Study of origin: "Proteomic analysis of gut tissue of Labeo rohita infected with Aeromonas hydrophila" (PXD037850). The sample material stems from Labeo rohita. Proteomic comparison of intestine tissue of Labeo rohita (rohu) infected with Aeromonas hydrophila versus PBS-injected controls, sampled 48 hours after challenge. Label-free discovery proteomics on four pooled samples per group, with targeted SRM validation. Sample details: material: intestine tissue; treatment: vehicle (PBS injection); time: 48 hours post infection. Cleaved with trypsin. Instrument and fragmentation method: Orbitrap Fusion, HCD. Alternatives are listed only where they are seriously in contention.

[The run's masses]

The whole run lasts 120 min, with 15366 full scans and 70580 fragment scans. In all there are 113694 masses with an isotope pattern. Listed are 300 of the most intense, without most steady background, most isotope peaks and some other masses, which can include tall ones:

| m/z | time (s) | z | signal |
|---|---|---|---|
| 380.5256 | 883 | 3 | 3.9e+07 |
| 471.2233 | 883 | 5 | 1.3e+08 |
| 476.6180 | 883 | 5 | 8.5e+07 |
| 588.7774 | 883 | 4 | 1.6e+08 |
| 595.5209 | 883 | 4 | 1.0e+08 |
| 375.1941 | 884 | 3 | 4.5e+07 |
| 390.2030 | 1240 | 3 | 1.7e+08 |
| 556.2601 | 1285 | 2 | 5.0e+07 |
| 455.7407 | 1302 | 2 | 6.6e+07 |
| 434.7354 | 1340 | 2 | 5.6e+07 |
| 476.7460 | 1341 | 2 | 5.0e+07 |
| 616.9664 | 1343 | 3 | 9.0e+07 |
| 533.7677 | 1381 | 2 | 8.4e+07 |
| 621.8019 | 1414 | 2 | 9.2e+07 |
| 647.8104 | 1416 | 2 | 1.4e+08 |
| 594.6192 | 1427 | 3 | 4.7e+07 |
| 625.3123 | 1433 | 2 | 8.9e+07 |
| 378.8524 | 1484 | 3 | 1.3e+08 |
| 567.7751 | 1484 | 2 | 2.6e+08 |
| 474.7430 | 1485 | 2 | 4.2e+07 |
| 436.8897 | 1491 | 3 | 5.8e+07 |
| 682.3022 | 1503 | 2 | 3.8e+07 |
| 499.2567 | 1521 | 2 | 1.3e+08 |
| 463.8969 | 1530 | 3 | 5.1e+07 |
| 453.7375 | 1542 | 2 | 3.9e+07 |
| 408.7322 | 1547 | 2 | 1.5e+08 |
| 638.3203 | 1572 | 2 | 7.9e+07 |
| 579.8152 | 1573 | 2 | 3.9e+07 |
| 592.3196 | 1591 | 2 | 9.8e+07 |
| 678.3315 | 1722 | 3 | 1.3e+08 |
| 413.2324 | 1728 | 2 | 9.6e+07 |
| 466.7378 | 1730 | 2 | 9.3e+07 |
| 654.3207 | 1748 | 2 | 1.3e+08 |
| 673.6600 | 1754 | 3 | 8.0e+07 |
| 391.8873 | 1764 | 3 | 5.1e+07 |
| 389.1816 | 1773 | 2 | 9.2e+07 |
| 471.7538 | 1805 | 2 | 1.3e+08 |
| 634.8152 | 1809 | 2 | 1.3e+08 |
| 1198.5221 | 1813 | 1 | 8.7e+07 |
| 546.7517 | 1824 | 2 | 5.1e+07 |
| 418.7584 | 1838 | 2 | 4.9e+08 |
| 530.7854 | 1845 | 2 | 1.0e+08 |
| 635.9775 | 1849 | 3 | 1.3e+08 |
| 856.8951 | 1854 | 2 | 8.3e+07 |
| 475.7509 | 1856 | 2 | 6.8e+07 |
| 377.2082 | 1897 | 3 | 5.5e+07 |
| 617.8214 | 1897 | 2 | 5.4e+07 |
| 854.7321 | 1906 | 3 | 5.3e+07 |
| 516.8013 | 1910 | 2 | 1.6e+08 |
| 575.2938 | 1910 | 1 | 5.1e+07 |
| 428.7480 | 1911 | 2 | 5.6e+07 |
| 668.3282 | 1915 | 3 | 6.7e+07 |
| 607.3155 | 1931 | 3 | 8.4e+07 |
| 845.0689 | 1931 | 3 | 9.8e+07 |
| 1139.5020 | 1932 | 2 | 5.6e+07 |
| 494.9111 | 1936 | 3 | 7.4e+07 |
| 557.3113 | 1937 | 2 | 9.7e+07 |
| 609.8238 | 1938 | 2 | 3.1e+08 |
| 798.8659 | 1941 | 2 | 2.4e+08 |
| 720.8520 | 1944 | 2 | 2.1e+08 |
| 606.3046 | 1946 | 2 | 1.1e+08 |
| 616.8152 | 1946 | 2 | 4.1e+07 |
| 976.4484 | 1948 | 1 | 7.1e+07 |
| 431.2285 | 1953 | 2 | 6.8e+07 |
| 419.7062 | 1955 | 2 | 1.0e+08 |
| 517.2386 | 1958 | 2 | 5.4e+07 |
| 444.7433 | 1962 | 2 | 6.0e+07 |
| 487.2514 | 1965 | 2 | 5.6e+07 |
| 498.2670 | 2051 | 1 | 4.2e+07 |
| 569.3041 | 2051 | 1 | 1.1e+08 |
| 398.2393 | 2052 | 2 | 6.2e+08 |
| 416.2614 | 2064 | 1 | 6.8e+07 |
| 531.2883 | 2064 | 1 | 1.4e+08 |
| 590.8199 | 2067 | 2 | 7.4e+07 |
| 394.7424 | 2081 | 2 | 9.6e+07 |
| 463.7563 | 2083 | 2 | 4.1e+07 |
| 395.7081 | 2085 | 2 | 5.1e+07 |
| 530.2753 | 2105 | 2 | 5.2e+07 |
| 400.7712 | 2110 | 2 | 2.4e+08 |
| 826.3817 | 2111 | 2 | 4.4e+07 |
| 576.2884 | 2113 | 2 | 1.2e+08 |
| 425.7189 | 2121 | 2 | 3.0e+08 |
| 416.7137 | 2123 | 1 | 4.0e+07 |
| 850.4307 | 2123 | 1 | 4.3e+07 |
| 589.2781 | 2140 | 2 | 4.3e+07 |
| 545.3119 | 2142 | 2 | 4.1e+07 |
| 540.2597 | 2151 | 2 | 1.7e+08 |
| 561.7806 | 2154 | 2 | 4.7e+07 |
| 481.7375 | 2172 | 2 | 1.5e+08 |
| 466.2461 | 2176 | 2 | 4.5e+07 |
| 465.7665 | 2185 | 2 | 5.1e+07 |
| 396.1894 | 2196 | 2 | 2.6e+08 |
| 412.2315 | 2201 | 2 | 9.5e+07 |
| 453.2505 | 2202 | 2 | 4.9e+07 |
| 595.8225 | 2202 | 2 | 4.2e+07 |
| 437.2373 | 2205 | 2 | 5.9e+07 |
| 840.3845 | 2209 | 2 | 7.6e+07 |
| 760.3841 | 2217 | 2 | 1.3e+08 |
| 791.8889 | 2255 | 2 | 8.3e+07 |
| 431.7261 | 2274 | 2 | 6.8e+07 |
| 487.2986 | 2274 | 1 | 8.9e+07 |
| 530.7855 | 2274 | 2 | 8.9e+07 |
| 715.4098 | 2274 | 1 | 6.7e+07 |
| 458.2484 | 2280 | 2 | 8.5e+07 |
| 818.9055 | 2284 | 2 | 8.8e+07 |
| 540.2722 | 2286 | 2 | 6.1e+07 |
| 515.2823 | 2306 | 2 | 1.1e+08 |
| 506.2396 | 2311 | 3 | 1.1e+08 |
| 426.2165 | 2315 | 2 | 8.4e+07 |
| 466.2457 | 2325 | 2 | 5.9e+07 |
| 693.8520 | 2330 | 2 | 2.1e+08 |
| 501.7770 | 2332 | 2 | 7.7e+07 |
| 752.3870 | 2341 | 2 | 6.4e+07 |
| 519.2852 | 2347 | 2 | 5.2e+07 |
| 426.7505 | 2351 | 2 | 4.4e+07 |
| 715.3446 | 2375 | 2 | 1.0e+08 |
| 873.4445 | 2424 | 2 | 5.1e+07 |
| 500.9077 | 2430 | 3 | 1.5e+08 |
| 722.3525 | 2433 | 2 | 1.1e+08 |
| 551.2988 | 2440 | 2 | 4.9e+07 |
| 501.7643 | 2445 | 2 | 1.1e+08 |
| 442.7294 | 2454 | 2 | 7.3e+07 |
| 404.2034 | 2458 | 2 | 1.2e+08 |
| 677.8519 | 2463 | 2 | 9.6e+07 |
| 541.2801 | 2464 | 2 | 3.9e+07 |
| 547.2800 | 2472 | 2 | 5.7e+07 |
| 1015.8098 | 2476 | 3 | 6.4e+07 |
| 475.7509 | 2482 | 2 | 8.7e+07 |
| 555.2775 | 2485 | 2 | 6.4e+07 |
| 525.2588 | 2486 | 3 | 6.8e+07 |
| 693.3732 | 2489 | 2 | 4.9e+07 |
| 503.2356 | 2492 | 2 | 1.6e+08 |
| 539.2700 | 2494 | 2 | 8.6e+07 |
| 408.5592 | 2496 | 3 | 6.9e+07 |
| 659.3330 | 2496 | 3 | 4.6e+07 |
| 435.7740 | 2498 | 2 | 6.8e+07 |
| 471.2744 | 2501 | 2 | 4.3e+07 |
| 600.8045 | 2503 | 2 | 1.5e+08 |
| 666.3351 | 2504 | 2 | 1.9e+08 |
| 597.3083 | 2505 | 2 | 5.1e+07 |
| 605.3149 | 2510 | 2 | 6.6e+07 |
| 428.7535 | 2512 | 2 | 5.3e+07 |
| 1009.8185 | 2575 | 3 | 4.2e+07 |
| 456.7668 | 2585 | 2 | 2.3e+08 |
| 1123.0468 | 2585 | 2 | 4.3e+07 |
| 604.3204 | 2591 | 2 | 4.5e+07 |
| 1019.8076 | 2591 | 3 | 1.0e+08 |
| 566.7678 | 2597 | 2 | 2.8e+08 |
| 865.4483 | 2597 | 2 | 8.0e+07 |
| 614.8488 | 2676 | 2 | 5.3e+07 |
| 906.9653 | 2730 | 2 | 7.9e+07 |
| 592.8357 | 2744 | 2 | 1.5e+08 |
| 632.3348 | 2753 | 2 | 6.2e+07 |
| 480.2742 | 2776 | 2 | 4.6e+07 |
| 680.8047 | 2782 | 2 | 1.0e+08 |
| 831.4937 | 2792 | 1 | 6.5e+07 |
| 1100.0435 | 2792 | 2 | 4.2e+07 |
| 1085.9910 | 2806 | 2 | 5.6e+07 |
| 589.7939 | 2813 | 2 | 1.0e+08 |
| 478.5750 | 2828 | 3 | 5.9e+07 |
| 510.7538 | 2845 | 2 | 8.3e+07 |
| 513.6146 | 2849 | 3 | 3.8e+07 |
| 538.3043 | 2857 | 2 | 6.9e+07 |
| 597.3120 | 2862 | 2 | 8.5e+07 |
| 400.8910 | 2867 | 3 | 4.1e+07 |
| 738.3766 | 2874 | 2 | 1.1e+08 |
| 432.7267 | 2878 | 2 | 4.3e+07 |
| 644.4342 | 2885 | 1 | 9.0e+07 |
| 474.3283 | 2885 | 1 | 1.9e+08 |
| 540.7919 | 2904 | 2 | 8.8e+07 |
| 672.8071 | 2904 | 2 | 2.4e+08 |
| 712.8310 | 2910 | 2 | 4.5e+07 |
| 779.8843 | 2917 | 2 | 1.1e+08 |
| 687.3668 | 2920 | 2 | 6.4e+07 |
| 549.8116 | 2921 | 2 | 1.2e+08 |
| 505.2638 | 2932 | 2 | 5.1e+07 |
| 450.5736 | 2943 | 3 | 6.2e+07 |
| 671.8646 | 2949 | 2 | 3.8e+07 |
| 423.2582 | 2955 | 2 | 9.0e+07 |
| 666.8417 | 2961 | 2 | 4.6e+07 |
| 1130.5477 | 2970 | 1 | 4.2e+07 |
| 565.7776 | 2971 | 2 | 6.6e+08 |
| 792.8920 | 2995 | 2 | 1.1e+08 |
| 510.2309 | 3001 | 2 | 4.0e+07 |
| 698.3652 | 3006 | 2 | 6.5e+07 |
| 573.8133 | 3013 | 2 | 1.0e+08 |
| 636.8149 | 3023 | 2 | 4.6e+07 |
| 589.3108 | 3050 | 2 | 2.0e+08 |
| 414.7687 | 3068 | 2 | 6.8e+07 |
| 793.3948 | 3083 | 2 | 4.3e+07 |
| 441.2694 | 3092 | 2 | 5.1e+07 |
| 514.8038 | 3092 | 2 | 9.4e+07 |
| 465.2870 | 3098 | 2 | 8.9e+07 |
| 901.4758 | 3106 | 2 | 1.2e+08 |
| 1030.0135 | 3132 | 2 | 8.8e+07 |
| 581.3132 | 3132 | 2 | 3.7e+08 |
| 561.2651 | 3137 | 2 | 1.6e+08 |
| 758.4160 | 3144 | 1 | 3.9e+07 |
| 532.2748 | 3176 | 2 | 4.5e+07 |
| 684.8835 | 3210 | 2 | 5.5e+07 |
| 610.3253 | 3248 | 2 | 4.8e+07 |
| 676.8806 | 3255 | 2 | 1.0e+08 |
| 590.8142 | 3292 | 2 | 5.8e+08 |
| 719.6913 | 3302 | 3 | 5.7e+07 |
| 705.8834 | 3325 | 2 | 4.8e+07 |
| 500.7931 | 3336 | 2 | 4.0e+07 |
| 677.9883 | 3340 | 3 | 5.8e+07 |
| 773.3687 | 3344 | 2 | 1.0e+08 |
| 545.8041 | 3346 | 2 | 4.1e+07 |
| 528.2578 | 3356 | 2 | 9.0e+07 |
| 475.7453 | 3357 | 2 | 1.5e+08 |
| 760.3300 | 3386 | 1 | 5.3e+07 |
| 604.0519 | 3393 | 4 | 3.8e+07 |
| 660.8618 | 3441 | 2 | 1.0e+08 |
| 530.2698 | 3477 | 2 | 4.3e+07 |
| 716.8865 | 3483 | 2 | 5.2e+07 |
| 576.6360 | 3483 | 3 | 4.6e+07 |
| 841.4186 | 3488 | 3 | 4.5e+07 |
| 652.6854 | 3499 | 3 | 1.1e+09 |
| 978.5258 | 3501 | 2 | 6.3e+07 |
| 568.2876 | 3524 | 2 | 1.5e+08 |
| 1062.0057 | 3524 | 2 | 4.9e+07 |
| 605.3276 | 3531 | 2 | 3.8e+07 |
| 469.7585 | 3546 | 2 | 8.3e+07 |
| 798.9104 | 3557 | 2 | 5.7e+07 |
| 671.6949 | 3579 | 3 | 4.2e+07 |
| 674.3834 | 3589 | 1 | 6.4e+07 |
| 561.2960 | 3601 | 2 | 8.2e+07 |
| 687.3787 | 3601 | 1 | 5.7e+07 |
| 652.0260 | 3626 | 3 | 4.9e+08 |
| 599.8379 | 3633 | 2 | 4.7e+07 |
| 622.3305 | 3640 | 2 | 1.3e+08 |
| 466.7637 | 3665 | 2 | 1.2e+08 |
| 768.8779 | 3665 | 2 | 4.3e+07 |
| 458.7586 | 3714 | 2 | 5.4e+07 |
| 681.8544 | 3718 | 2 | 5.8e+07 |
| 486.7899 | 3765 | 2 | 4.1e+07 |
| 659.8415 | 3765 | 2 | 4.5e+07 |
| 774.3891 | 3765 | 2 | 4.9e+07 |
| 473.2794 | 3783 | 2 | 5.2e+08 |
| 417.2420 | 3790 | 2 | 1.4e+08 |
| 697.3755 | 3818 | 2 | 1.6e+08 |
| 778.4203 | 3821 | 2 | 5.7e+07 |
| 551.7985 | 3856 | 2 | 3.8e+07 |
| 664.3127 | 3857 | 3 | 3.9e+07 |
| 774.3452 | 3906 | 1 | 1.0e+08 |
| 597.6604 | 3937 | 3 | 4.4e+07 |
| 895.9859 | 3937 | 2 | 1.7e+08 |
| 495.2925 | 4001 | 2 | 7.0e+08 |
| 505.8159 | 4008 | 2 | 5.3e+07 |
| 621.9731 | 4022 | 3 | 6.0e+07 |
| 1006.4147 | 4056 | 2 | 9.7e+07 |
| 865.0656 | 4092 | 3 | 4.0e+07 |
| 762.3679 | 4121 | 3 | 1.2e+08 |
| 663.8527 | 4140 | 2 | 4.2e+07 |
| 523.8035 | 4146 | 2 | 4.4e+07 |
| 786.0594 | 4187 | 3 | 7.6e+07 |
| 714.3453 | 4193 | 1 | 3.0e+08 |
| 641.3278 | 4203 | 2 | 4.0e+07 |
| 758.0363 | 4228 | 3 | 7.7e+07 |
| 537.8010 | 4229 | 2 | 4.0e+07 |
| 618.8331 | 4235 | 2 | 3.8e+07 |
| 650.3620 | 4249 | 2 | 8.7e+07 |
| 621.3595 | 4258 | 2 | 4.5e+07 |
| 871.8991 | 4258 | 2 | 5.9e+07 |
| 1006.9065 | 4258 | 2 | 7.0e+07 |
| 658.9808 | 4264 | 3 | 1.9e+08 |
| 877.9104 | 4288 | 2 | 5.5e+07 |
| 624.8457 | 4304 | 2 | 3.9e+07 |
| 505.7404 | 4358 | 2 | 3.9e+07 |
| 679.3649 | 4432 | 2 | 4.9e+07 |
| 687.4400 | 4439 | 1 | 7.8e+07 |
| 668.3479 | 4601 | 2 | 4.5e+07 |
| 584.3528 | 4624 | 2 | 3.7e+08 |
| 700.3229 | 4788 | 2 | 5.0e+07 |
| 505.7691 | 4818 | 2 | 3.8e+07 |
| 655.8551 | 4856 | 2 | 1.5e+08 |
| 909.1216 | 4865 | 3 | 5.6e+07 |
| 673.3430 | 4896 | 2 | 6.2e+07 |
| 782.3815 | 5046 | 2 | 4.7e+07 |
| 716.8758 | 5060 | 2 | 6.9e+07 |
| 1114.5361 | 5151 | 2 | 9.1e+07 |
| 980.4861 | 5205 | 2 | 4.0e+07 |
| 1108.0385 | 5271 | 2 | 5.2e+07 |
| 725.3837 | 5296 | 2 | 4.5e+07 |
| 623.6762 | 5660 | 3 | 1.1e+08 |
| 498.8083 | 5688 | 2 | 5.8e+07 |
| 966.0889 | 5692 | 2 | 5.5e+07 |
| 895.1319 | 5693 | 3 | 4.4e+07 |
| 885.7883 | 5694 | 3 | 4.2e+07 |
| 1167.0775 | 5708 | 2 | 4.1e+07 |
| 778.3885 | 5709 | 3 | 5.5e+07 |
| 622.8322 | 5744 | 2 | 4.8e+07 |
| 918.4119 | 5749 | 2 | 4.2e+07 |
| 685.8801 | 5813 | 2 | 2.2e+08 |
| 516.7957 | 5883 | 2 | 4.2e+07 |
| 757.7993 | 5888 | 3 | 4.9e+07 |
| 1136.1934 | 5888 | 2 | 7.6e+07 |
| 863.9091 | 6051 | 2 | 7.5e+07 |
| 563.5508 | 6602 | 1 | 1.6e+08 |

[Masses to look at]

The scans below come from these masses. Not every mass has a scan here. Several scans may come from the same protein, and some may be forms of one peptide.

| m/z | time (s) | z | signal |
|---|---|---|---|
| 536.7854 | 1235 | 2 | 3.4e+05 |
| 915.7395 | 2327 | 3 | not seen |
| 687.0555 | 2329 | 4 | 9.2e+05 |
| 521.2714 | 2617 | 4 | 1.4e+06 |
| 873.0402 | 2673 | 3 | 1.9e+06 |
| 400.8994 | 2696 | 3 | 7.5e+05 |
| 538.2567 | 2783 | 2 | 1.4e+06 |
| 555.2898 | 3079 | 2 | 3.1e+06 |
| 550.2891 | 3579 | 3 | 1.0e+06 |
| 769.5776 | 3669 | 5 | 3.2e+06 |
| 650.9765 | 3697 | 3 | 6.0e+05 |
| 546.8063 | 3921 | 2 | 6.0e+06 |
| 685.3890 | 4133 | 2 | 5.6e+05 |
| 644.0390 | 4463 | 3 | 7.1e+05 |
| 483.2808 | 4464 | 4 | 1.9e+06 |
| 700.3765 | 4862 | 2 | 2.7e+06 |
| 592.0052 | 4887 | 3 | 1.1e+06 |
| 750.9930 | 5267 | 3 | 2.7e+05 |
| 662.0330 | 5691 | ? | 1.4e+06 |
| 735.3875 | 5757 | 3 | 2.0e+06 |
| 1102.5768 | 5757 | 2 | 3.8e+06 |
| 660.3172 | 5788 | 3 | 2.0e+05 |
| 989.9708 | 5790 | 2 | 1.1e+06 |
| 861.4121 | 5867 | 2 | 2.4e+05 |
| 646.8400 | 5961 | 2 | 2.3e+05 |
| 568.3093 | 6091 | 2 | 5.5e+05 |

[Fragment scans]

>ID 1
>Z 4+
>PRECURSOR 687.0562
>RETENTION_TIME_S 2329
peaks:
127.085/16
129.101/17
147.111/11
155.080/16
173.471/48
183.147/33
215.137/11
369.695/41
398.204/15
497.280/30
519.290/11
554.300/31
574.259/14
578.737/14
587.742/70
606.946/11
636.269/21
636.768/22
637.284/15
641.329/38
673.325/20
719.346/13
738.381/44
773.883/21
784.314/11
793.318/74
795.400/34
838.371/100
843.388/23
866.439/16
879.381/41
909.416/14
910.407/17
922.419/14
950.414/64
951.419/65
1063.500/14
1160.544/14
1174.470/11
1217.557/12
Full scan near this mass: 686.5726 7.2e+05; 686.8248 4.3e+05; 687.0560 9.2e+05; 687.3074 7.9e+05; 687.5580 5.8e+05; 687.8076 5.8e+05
Sequences that fit:
1. KGGDKEEEDEGPPC(+57.02)GPIAC(+57.02)NETVEK, 90%
Protein: Proteasome activator complex subunit 1 (ROHU_020909, A0A498N022)
Fragment ions: {"y1-H2O": 129.101, "y1": 147.111, "b11-H2O 2+": 578.737, "b11 2+": 587.742, "b12 2+": 636.269, "b12 2+ isotope": 636.768, "y6": 719.346, "b15-H2O 2+": 784.314, "b15 2+": 793.318, "y7": 879.381, "y8": 950.414, "y8 isotope": 951.419, "y9": 1063.500, "y10": 1160.544, "b11": 1174.470, "y11": 1217.557}

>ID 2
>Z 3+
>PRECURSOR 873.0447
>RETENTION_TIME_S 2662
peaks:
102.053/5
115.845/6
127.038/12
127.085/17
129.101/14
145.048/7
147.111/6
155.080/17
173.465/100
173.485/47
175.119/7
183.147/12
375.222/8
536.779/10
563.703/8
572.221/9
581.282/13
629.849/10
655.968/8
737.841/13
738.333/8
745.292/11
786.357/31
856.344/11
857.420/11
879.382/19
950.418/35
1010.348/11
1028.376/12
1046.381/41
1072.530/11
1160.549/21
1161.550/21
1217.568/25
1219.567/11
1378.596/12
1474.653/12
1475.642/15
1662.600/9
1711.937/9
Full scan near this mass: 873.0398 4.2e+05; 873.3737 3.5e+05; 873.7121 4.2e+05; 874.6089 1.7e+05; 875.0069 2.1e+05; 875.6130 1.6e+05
Against scan 1, this peptide measures about 128.08 Da lighter. Shared peaks include that scan's y1, y7, y8, y10 and y11. Moved by the same mass, divided by the ion's charge: that scan's b11 to 1046.381 (b10 here), b12 2+ to 572.221 (b11 2+ here).
Sequences that fit:
1. GGDKEEEDEGPPC(+57.02)GPIAC(+57.02)NETVEK, 90%
Protein: Proteasome activator complex subunit 1 (ROHU_020909, A0A498N022)
Fragment ions: {"imm(E)": 102.053, "y1-H2O": 129.101, "y1": 147.111, "y3": 375.222, "b11-NH3 2+": 563.703, "b11 2+": 572.221, "b7": 745.292, "y14 2+": 786.357, "y7": 879.382, "y8": 950.418, "b10-H2O": 1028.376, "b10": 1046.381, "y10": 1160.549, "y10 isotope": 1161.550, "y11": 1217.568, "y13": 1474.653}

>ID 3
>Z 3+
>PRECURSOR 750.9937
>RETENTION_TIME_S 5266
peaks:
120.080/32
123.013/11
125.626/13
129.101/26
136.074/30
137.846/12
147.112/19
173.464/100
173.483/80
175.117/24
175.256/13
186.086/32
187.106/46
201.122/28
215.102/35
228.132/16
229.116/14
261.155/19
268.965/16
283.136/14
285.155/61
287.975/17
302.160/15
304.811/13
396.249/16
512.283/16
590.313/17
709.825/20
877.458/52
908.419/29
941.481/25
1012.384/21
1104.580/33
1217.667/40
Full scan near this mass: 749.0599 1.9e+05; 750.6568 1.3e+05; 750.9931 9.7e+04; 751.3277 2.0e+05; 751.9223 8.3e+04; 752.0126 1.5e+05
Sequences that fit: not identified

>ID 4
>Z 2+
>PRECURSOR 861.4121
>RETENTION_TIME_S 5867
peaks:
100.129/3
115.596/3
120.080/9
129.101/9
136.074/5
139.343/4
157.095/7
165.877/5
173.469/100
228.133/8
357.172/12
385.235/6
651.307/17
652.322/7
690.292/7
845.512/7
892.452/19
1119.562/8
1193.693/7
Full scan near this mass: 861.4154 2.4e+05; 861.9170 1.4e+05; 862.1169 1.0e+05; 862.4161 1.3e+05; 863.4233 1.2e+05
Sequences that fit:
1. (+43.01)-IAEMDNILQGSC(+57.02)SLK, 40%
Protein: Proteasome activator complex subunit 1 (ROHU_020909, A0A498N022), if the peptide is right
Fragment ions: {"a1": 129.101, "b1": 157.095, "b2": 228.133, "b3": 357.172, "y6": 651.307, "y8": 892.452, "y10": 1119.562}

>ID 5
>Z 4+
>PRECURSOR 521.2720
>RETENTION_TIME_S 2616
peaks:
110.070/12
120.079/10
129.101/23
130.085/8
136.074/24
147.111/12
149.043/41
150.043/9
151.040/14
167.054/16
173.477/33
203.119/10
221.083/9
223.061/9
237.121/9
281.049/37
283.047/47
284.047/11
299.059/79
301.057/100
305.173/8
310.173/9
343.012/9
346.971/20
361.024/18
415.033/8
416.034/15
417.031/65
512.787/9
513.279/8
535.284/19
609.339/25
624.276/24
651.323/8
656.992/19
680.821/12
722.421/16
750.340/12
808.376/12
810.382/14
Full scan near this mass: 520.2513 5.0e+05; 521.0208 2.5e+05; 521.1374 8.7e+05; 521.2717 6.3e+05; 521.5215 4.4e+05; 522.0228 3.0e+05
Sequences that fit:
1. LNRPQIITDETHEPQYK, 90%
Protein: Adipocyte plasma membrane-associated protein (ROHU_019922, A0A498NDS9)
Fragment ions: {"imm(H)": 110.070, "y1-H2O": 129.101, "y1-NH3": 130.085, "imm(Y)": 136.074, "y1": 147.111, "b5 2+": 305.173, "y2": 310.173, "y4": 535.284, "b5": 609.339, "y10 2+": 624.276, "y16 3+": 656.992, "y11 2+": 680.821, "b6": 722.421}

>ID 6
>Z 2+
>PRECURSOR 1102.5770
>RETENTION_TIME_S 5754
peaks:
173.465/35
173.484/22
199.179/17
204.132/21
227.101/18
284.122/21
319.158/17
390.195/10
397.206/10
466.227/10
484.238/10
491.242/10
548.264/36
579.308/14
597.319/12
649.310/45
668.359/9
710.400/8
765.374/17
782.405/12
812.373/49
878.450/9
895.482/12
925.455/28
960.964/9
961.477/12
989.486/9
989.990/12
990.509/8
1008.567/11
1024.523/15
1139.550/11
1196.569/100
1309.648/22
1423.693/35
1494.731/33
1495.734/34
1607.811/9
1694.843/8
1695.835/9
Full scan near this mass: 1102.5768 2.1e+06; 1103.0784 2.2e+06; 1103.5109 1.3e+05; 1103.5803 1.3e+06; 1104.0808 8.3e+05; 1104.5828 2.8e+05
Sequences that fit:
1. LIGPESLANIGDVLYTGTADGK, 99%
Protein: Adipocyte plasma membrane-associated protein (ROHU_019922, A0A498NDS9)
Fragment ions: {"a2": 199.179, "y2": 204.132, "PE internal": 227.101, "GPE internal": 284.122, "y3": 319.158, "y4": 390.195, "IGPE internal": 397.206, "y5": 491.242, "y6": 548.264, "b6-H2O": 579.308, "b6": 597.319, "y7": 649.310, "b7": 710.400, "y8": 812.373, "b9-NH3": 878.450, "b9": 895.482, "y9": 925.455, "y19 2+": 960.964, "y20 2+": 989.486, "y20 2+ isotope": 989.990, "b10": 1008.567, "y10": 1024.523, "y11": 1139.550, "y12": 1196.569, "y13": 1309.648, "y14": 1423.693, "y15": 1494.731, "y15 isotope": 1495.734, "y16": 1607.811, "y17": 1694.843, "y17 isotope": 1695.835}

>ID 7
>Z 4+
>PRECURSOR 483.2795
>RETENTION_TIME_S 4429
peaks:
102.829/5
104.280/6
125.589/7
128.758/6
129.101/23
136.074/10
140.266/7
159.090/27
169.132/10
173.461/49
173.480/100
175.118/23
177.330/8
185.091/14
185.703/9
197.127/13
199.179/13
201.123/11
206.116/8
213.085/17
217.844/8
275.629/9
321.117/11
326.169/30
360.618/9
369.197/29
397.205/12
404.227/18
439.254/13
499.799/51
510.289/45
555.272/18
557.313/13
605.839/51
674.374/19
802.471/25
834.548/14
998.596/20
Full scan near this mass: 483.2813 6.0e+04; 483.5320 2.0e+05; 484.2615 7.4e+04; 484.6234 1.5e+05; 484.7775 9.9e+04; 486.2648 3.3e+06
Sequences that fit:
1. APLDIPIPDPVKEELKR, 99%
Protein: Proteasome activator complex subunit 1 (ROHU_020909, A0A498N022)
Fragment ions: {"y1": 175.118, "PLD internal": 326.169, "b4": 397.205, "y10 3+": 404.227, "PLDI internal": 439.254, "y8 2+": 499.799, "b5": 510.289, "y9 2+": 557.313, "y10 2+": 605.839, "y5": 674.374, "y6": 802.471, "y8": 998.596}

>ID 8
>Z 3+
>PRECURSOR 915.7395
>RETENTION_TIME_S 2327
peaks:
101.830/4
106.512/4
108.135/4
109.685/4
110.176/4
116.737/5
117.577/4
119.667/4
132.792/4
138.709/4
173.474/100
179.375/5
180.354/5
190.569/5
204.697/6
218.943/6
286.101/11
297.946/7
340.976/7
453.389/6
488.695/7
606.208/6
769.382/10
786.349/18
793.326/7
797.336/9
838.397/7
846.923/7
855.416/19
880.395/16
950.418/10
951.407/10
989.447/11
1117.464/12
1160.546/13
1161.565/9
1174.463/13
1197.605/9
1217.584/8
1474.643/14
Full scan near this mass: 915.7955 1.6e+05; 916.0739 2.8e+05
The same neutral mass as scan 1, in a different charge state and at about the same time. Shared peaks include scan 1's b11, b15 2+, y8 and y10.
Sequences that fit:
1. KGGDKEEEDEGPPC(+57.02)GPIAC(+57.02)NETVEK, 90%
Protein: Proteasome activator complex subunit 1 (ROHU_020909, A0A498N022)
Fragment ions: {"y14 2+": 786.349, "b15 2+": 793.326, "y8": 950.418, "b10": 1117.464, "y10": 1160.546, "b11": 1174.463, "y11": 1217.584, "y13": 1474.643}

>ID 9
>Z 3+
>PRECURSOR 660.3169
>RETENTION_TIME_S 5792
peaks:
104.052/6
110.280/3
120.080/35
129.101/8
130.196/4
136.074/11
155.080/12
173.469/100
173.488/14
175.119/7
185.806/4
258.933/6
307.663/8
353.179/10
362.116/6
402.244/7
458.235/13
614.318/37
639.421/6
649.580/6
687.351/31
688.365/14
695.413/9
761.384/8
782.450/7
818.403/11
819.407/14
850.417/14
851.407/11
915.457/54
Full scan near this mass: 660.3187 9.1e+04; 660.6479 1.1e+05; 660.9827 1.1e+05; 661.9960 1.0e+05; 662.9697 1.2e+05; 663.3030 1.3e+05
Sequences that fit:
1. GGMDTFIDNLPGFPDNIR, 90%
Protein: Adipocyte plasma membrane-associated protein (ROHU_019922, A0A498NDS9)
Fragment ions: {"imm(M)": 104.052, "imm(F)": 120.080, "y1": 175.119, "y5 2+": 307.663, "y3": 402.244, "y8 2+": 458.235, "y5": 614.318, "y6": 761.384, "y7": 818.403, "y8": 915.457}

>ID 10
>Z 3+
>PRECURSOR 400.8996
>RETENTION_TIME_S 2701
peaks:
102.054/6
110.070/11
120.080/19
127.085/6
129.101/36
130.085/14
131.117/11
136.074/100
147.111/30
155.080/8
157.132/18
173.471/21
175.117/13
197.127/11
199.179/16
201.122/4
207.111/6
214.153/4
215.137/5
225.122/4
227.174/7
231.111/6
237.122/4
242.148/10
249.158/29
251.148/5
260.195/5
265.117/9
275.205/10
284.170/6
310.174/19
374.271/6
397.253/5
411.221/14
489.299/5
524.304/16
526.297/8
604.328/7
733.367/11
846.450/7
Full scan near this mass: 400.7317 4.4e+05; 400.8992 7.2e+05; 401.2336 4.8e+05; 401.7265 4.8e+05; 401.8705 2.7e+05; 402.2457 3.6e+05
Sequences that fit:
1. LQLLEDDVKK, 99%
Protein: Poly [ADP-ribose] polymerase (ROHU_035471, A0A498LGP1)
Fragment ions: {"imm(E)": 102.054, "y1-H2O": 129.101, "y1-NH3": 130.085, "y1": 147.111, "a2": 214.153, "b2-NH3": 225.122, "b2": 242.148, "y2": 275.205, "y3": 374.271, "y4": 489.299, "y5": 604.328, "y6": 733.367, "y7": 846.450}

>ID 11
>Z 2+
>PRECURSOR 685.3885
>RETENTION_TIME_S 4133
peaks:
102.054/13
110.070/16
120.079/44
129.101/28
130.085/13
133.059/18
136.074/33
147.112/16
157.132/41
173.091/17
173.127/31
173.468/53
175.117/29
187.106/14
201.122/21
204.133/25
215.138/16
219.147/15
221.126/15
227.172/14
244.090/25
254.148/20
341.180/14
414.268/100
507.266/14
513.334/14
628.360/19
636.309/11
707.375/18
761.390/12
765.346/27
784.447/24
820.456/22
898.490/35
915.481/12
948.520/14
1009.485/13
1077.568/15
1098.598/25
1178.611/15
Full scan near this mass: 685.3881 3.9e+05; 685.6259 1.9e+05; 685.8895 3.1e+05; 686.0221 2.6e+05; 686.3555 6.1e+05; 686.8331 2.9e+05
Sequences that fit:
1. ATVSLNGVDVPLGK, 99%
Protein: Poly [ADP-ribose] polymerase (ROHU_035471, A0A498LGP1)
Fragment ions: {"y1-H2O": 129.101, "y1-NH3": 130.085, "y1": 147.112, "b2": 173.091, "y2-NH3": 187.106, "y2": 204.133, "b3-H2O": 254.148, "b4-H2O": 341.180, "y4": 414.268, "y5": 513.334, "y6": 628.360, "y8": 784.447, "y9": 898.490, "y11": 1098.598}

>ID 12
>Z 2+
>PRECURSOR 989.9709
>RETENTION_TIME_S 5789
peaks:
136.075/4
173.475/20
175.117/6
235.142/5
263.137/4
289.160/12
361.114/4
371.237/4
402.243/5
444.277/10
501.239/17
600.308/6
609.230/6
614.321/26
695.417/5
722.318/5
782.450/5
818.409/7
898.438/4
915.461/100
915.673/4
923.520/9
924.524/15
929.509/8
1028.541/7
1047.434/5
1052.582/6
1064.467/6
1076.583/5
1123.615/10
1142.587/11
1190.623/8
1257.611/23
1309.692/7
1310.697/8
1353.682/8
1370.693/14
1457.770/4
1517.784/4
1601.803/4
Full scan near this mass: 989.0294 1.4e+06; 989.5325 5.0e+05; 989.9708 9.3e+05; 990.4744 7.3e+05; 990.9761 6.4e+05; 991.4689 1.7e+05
Same neutral mass as scan 9, in a different charge state and at about the same time. The peaks in common include scan 9's y1, y3, y5, y7 and y8.
Sequences that fit:
1. GGMDTFIDNLPGFPDNIR, 99%
Protein: Adipocyte plasma membrane-associated protein (ROHU_019922, A0A498NDS9)
Fragment ions: {"y1": 175.117, "b4": 361.114, "y3": 402.243, "b6": 609.230, "y5": 614.321, "b7": 722.318, "y7": 818.409, "y8-NH3": 898.438, "y8": 915.461, "y9": 1028.541, "b10-NH3": 1047.434, "b10": 1064.467, "y10": 1142.587, "y11": 1257.611, "y12-NH3": 1353.682, "y12": 1370.693}

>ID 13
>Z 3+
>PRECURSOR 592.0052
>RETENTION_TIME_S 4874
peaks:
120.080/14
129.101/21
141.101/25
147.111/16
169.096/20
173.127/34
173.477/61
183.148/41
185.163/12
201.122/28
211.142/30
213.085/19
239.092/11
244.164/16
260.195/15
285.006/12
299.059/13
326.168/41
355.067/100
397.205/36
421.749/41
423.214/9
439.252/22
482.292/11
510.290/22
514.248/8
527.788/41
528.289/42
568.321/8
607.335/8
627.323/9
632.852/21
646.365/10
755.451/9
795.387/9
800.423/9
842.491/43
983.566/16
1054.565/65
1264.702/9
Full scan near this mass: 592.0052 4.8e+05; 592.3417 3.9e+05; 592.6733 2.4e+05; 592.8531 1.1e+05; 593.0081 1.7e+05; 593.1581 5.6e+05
Relative to scan 7, this peptide measures about 156.10 Da lighter. The peaks in common include that scan's b4 and b5. Shifted by that mass, divided by the ion's charge: that scan's y6 to 646.365 (y5 here), y8 to 842.491 (y7 here), y8 2+ to 421.749 (y7 2+ here), y10 2+ to 527.788 (y9 2+ here).
Sequences that fit:
1. APLDIPIPDPVKEELK, 99%
Protein: Proteasome activator complex subunit 1 (ROHU_020909, A0A498N022)
Fragment ions: {"y1-H2O": 129.101, "a2": 141.101, "y1": 147.111, "b2": 169.096, "y2": 260.195, "PLD internal": 326.168, "b4": 397.205, "y7 2+": 421.749, "PLDI internal": 439.252, "a5": 482.292, "b5": 510.290, "y9 2+": 527.788, "y9 2+ isotope": 528.289, "y15 3+": 568.321, "b6": 607.335, "y11 2+": 632.852, "y5": 646.365, "y7": 842.491, "y9": 1054.565, "y11": 1264.702}

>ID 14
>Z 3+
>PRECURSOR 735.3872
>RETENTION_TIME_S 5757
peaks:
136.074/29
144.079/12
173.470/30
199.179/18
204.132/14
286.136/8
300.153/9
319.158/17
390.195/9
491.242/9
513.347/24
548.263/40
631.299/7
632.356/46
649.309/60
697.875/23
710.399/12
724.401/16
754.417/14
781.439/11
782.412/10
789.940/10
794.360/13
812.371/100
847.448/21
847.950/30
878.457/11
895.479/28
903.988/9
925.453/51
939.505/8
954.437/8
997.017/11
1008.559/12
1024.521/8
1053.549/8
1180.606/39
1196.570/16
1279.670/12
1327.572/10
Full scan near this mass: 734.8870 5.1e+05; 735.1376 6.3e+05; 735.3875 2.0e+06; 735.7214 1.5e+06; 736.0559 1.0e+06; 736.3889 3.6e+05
The same neutral mass as scan 6, at another charge and at about the same time. The peaks in common include scan 6's y4, y5, y6, y7, y8, y9, y10 and y12.
Sequences that fit:
1. LIGPESLANIGDVLYTGTADGK, 99%
Protein: Adipocyte plasma membrane-associated protein (ROHU_019922, A0A498NDS9)
Fragment ions: {"imm(Y)": 136.074, "a2": 199.179, "y2": 204.132, "IGD internal": 286.136, "y3": 319.158, "y4": 390.195, "y5": 491.242, "y6": 548.263, "y7-H2O": 631.299, "y7": 649.309, "b7": 710.399, "b8": 781.439, "y8-H2O": 794.360, "y8": 812.371, "b9-NH3": 878.457, "b9": 895.479, "y9": 925.453, "b10": 1008.559, "y10": 1024.521, "b12": 1180.606, "y12": 1196.570, "b13": 1279.670}

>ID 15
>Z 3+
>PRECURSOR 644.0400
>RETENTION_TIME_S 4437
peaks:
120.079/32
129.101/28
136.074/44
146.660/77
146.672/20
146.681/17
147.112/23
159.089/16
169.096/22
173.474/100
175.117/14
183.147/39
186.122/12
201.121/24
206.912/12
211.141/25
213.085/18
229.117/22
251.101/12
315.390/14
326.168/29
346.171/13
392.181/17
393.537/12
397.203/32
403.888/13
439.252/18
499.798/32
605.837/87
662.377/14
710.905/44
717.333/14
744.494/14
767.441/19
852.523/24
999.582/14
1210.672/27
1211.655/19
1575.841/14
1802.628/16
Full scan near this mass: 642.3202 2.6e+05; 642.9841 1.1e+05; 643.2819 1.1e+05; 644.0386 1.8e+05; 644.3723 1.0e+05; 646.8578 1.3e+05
Same neutral mass as scan 7, at another charge and at about the same time. Shared peaks include that scan's b4, y1, y8 2+ and y10 2+.
Sequences that fit:
1. APLDIPIPDPVKEELKR, 90%
Protein: Proteasome activator complex subunit 1 (ROHU_020909, A0A498N022)
Fragment ions: {"b2": 169.096, "y1": 175.117, "PLD internal": 326.168, "b4": 397.203, "PLDI internal": 439.252, "y8 2+": 499.798, "y10 2+": 605.837, "y11 2+": 662.377, "y12 2+": 710.905, "y13 2+": 767.441, "y10": 1210.672}

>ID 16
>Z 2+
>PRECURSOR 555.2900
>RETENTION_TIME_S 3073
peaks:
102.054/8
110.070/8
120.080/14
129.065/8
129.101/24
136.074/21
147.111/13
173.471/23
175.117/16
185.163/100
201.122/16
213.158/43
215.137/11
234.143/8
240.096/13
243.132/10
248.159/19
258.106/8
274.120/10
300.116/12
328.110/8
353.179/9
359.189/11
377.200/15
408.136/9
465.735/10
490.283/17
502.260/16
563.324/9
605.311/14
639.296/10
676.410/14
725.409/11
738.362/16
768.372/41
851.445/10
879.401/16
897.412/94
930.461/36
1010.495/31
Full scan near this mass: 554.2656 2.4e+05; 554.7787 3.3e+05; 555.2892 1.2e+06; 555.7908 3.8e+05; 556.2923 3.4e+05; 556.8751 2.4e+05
Sequences that fit:
1. VLEYDIETK, 99%
Protein: Adipocyte plasma membrane-associated protein (ROHU_019922, A0A498NDS9)
Fragment ions: {"imm(E)": 102.054, "y1-H2O": 129.101, "imm(Y)": 136.074, "y1": 147.111, "a2": 185.163, "b2": 213.158, "LE-CO internal": 215.137, "LE internal": 243.132, "y2": 248.159, "y3-H2O": 359.189, "y3": 377.200, "EYD internal": 408.136, "y4": 490.283, "y5": 605.311, "y6": 768.372, "y7-H2O": 879.401, "y7": 897.412, "y8": 1010.495}

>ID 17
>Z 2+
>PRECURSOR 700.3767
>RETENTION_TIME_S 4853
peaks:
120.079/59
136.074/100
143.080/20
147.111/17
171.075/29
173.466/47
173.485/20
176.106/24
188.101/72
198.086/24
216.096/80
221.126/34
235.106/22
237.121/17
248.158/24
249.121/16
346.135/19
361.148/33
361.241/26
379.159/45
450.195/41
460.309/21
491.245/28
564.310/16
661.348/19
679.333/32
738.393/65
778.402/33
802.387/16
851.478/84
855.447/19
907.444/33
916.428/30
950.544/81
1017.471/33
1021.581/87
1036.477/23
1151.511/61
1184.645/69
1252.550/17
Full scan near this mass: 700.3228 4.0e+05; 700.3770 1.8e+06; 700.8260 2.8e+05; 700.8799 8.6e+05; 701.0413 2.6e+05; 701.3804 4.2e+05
Sequences that fit:
1. NTYAVLYDVITK, 99%
Protein: Proteasome activator complex subunit 1 (ROHU_020909, A0A498N022)
Fragment ions: {"imm(Y)": 136.074, "y1": 147.111, "a2": 188.101, "b2-H2O": 198.086, "b2": 216.096, "YA internal": 235.106, "y2": 248.158, "b3-H2O": 361.148, "y3": 361.241, "b3": 379.159, "b4": 450.195, "y4": 460.309, "VLYD internal": 491.245, "y6": 738.393, "y7": 851.478, "y8": 950.544, "y9": 1021.581, "y10": 1184.645}
Further peaks fit a co-eluting peptide: EGTQQVLVLITGGPSQDEVK [z=3] - y7 802.387, b8 855.447, y9 916.428, y10 1017.471

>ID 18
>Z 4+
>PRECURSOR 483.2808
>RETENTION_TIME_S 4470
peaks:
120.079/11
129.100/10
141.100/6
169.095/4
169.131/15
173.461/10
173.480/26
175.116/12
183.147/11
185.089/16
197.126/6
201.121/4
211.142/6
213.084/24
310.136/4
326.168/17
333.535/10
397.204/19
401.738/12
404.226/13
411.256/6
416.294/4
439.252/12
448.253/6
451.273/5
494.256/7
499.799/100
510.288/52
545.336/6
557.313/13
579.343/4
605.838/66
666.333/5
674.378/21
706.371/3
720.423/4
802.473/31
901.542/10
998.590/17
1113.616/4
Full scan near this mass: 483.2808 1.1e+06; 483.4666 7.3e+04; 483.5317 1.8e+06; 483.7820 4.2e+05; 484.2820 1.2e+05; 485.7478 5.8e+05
The same neutral mass as scan 15, in a different charge state. The peaks in common include that scan's b2, b4, y1, y8 2+ and y10 2+.
Sequences that fit:
1. APLDIPIPDPVKEELKR, 99%
Protein: Proteasome activator complex subunit 1 (ROHU_020909, A0A498N022)
Fragment ions: {"a2": 141.100, "b2": 169.095, "PV-CO internal": 169.131, "y1": 175.116, "PL-CO internal": 183.147, "PD-CO internal": 185.089, "PV internal": 197.126, "PL internal": 211.142, "PD internal": 213.084, "PDP internal": 310.136, "PLD internal": 326.168, "y8 3+": 333.535, "b4": 397.204, "y6 2+": 401.738, "y10 3+": 404.226, "y3": 416.294, "PLDI internal": 439.252, "y7 2+": 451.273, "y8 2+": 499.799, "b5": 510.288, "y4": 545.336, "y9 2+": 557.313, "y10 2+": 605.838, "y5": 674.378, "b7": 720.423, "y6": 802.473, "y7": 901.542, "y8": 998.590, "y9": 1113.616}

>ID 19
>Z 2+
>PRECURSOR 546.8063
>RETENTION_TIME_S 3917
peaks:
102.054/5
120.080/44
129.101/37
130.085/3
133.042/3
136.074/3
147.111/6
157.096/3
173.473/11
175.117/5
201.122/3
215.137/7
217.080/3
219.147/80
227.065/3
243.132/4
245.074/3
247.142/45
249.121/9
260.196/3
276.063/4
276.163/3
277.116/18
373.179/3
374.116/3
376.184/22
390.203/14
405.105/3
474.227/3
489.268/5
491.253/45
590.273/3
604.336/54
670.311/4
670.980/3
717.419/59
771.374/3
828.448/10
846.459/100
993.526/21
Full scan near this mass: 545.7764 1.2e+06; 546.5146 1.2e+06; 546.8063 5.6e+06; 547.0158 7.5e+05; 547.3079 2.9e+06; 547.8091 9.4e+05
Sequences that fit:
1. VFELLTNTR, 99%
Protein: Proteasome activator complex subunit 1 (ROHU_020909, A0A498N022)
Fragment ions: {"imm(E)": 102.054, "imm(F)": 120.080, "y1": 175.117, "LT internal": 215.137, "a2": 219.147, "EL internal": 243.132, "b2": 247.142, "FE-CO internal": 249.121, "y2": 276.163, "FE internal": 277.116, "y3-NH3": 373.179, "b3": 376.184, "y3": 390.203, "y4-NH3": 474.227, "b4": 489.268, "y4": 491.253, "y5": 604.336, "y6": 717.419, "y7-H2O": 828.448, "y7": 846.459, "y8": 993.526}

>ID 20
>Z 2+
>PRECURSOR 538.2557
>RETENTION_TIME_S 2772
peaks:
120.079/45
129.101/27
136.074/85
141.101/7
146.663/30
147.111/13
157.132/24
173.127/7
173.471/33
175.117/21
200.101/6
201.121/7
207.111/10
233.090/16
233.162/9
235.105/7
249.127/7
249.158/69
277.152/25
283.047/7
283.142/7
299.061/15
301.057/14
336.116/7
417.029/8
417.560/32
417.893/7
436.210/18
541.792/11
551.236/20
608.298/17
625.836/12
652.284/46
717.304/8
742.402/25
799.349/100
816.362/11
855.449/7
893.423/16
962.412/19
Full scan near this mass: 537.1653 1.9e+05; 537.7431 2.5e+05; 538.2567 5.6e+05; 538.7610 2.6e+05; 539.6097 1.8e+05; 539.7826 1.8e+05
Sequences that fit:
1. LYFTDSSSR, 99%
Protein: Adipocyte plasma membrane-associated protein (ROHU_019922, A0A498NDS9)
Fragment ions: {"imm(F)": 120.079, "imm(Y)": 136.074, "y1": 175.117, "a2": 249.158, "b2": 277.152, "y4": 436.210, "y5": 551.236, "y6": 652.284, "y7": 799.349, "y8": 962.412}

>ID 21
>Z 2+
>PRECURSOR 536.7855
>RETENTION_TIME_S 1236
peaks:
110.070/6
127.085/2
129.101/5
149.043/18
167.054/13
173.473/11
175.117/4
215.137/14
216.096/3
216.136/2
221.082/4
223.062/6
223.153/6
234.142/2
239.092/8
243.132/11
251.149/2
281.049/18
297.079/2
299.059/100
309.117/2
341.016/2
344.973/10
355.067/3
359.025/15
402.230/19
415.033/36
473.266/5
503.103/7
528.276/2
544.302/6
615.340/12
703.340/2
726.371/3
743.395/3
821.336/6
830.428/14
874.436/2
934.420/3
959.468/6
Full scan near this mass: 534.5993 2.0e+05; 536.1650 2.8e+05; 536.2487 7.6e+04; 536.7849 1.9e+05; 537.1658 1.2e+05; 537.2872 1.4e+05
Sequences that fit:
1. IESQAAAPASK, 99%
Protein: Poly [ADP-ribose] polymerase (ROHU_035471, A0A498LGP1)
Fragment ions: {"y1-H2O": 129.101, "a2": 215.137, "y2": 234.142, "b2": 243.132, "y4": 402.230, "y5": 473.266, "y6": 544.302, "y7": 615.340, "y8-NH3": 726.371, "y8": 743.395, "y9": 830.428, "y10": 959.468}

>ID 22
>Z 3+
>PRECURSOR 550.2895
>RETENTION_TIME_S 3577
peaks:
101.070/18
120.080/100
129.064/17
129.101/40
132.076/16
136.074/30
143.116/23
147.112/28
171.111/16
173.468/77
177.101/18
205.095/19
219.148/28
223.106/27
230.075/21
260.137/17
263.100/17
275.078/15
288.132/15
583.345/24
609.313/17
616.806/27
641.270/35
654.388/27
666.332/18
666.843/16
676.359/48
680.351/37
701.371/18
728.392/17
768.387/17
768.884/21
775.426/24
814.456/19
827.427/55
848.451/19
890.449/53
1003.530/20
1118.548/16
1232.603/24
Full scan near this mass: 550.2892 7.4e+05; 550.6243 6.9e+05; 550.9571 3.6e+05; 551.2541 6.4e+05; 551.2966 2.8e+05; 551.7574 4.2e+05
Sequences that fit:
1. LGFVNDLDVTQDGKK, 99%
Protein: Adipocyte plasma membrane-associated protein (ROHU_019922, A0A498NDS9)
Fragment ions: {"imm(Q)": 101.070, "imm(F)": 120.080, "y1-H2O": 129.101, "a2": 143.116, "y1": 147.112, "b2": 171.111, "y11 2+": 616.806, "y12 2+": 666.332, "y6": 676.359, "y14 2+": 768.387, "y14 2+ isotope": 768.884, "y7": 775.426, "y8": 890.449, "y9": 1003.530, "y10": 1118.548, "y11": 1232.603}

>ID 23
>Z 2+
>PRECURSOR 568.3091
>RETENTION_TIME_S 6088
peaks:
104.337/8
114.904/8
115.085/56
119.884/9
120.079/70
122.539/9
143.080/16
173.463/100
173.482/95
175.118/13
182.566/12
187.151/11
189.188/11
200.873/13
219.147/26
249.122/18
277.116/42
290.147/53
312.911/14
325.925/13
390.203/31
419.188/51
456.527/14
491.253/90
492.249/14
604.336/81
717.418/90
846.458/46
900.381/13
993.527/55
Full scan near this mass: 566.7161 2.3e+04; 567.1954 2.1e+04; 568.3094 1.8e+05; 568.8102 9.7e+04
Relative to scan 19, this peptide measures about 43.01 Da heavier. The peaks in common include scan 19's y1, y3, y4, y5, y6, y7 and y8. Shifted by that mass: scan 19's b2 to 290.147, b3 to 419.188.
Sequences that fit:
1. (+43.01)-VFELLTNTR, 85%
Protein: Proteasome activator complex subunit 1 (ROHU_020909, A0A498N022)
Fragment ions: {"a1": 115.085, "imm(F)": 120.079, "b1": 143.080, "y1": 175.118, "FE-CO internal": 249.122, "FE internal": 277.116, "b2": 290.147, "y3": 390.203, "b3": 419.188, "y4": 491.253, "y5": 604.336, "y6": 717.418, "y7": 846.458, "y8": 993.527}

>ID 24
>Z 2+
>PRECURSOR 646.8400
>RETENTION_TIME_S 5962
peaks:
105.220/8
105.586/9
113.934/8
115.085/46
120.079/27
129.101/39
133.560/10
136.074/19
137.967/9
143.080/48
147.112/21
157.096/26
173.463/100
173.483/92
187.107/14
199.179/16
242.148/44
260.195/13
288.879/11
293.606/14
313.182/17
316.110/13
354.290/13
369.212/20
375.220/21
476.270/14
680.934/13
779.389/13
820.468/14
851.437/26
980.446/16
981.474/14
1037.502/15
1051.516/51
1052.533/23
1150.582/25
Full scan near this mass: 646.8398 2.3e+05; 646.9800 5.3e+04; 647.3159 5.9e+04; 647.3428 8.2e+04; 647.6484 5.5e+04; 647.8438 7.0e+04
Sequences that fit:
1. (+43.01)-VVAEDFLTDIK, 85%
Protein: Poly [ADP-ribose] polymerase (ROHU_035471, A0A498LGP1)
Fragment ions: {"a1": 115.085, "imm(F)": 120.079, "y1-H2O": 129.101, "b1": 143.080, "y1": 147.112, "b2": 242.148, "y2": 260.195, "b3": 313.182, "AED internal": 316.110, "y3": 375.220, "y4": 476.270, "y7": 851.437, "y9": 1051.516, "y10": 1150.582}

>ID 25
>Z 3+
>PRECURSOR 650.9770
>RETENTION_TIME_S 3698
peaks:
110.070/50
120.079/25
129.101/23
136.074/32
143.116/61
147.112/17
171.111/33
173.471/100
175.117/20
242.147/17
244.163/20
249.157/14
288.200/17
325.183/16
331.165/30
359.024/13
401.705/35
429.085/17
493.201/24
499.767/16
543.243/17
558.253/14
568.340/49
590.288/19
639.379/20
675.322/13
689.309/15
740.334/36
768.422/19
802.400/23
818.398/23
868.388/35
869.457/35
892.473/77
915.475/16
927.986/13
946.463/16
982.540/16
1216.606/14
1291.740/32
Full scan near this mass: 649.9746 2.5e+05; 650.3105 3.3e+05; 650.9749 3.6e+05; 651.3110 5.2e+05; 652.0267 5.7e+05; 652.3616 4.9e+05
Sequences that fit:
1. (-17.03)-QLVHELDQHQYC(+57.02)ELR, 99%
Protein: Proteasome activator complex subunit 1 (ROHU_020909, A0A498N022)
Fragment ions: {"imm(H)": 110.070, "imm(Y)": 136.074, "y1": 175.117, "y2": 288.200, "y12 3+": 543.243, "y8-H2O 2+": 558.253, "b5": 590.288, "y5": 740.334, "b7": 818.398, "y6": 868.388, "b8": 946.463}

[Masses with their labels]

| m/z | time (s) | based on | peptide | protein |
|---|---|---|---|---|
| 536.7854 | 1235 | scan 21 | IESQAAAPASK | Poly [ADP-ribose] polymerase (A0A498LGP1) |
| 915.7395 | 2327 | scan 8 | KGGDKEEEDEGPPC(+57.02)GPIAC(+57.02)NETVEK | Proteasome activator complex subunit 1 (A0A498N022) |
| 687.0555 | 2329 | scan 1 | KGGDKEEEDEGPPC(+57.02)GPIAC(+57.02)NETVEK | Proteasome activator complex subunit 1 (A0A498N022) |
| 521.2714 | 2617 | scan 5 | LNRPQIITDETHEPQYK | Adipocyte plasma membrane-associated protein (A0A498NDS9) |
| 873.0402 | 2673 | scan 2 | GGDKEEEDEGPPC(+57.02)GPIAC(+57.02)NETVEK | Proteasome activator complex subunit 1 (A0A498N022) |
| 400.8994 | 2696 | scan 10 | LQLLEDDVKK | Poly [ADP-ribose] polymerase (A0A498LGP1) |
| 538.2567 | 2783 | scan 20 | LYFTDSSSR | Adipocyte plasma membrane-associated protein (A0A498NDS9) |
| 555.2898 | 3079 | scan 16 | VLEYDIETK | Adipocyte plasma membrane-associated protein (A0A498NDS9) |
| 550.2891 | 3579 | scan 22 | LGFVNDLDVTQDGKK | Adipocyte plasma membrane-associated protein (A0A498NDS9) |
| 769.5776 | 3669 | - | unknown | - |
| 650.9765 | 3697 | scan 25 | (-17.03)-QLVHELDQHQYC(+57.02)ELR | Proteasome activator complex subunit 1 (A0A498N022) |
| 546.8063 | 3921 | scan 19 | VFELLTNTR | Proteasome activator complex subunit 1 (A0A498N022) |
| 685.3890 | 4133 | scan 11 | ATVSLNGVDVPLGK | Poly [ADP-ribose] polymerase (A0A498LGP1) |
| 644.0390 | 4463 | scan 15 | APLDIPIPDPVKEELKR | Proteasome activator complex subunit 1 (A0A498N022) |
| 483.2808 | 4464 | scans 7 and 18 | APLDIPIPDPVKEELKR | Proteasome activator complex subunit 1 (A0A498N022) |
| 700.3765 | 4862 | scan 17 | NTYAVLYDVITK | Proteasome activator complex subunit 1 (A0A498N022) |
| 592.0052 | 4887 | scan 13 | APLDIPIPDPVKEELK | Proteasome activator complex subunit 1 (A0A498N022) |
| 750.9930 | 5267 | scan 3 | unknown | - |
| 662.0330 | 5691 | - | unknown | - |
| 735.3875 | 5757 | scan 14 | LIGPESLANIGDVLYTGTADGK | Adipocyte plasma membrane-associated protein (A0A498NDS9) |
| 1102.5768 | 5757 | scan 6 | LIGPESLANIGDVLYTGTADGK | Adipocyte plasma membrane-associated protein (A0A498NDS9) |
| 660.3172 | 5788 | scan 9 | GGMDTFIDNLPGFPDNIR | Adipocyte plasma membrane-associated protein (A0A498NDS9) |
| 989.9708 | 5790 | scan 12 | GGMDTFIDNLPGFPDNIR | Adipocyte plasma membrane-associated protein (A0A498NDS9) |
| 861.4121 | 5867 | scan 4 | (+43.01)-IAEMDNILQGSC(+57.02)SLK (only a guess) | Proteasome activator complex subunit 1 (A0A498N022), if the peptide is right |
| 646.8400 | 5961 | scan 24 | (+43.01)-VVAEDFLTDIK | Poly [ADP-ribose] polymerase (A0A498LGP1) |
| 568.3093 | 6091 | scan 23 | (+43.01)-VFELLTNTR | Proteasome activator complex subunit 1 (A0A498N022) |

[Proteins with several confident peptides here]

- Scans 1, 2, 7, 8, 13, 15, 17, 18, 19, 23 and 25: 7 peptides of Proteasome activator complex subunit 1 (ROHU_020909, A0A498N022). These scans cover residues 68-84, 97-121, 165-173, 208-222 and 230-241 of its 260 residues. Scan 4 may belong here too.
- Scans 5, 6, 9, 12, 14, 16, 20 and 22: 6 peptides of Adipocyte plasma membrane-associated protein (ROHU_019922, A0A498NDS9). These scans cover residues 12-28, 98-119, 196-219, 238-246 and 291-308 of its 415 residues.
- Scans 10, 11, 21 and 24: 4 peptides of Poly [ADP-ribose] polymerase (ROHU_035471, A0A498LGP1). These scans cover residues 253-263, 287-297, 371-380 and 759-772 of its 830 residues.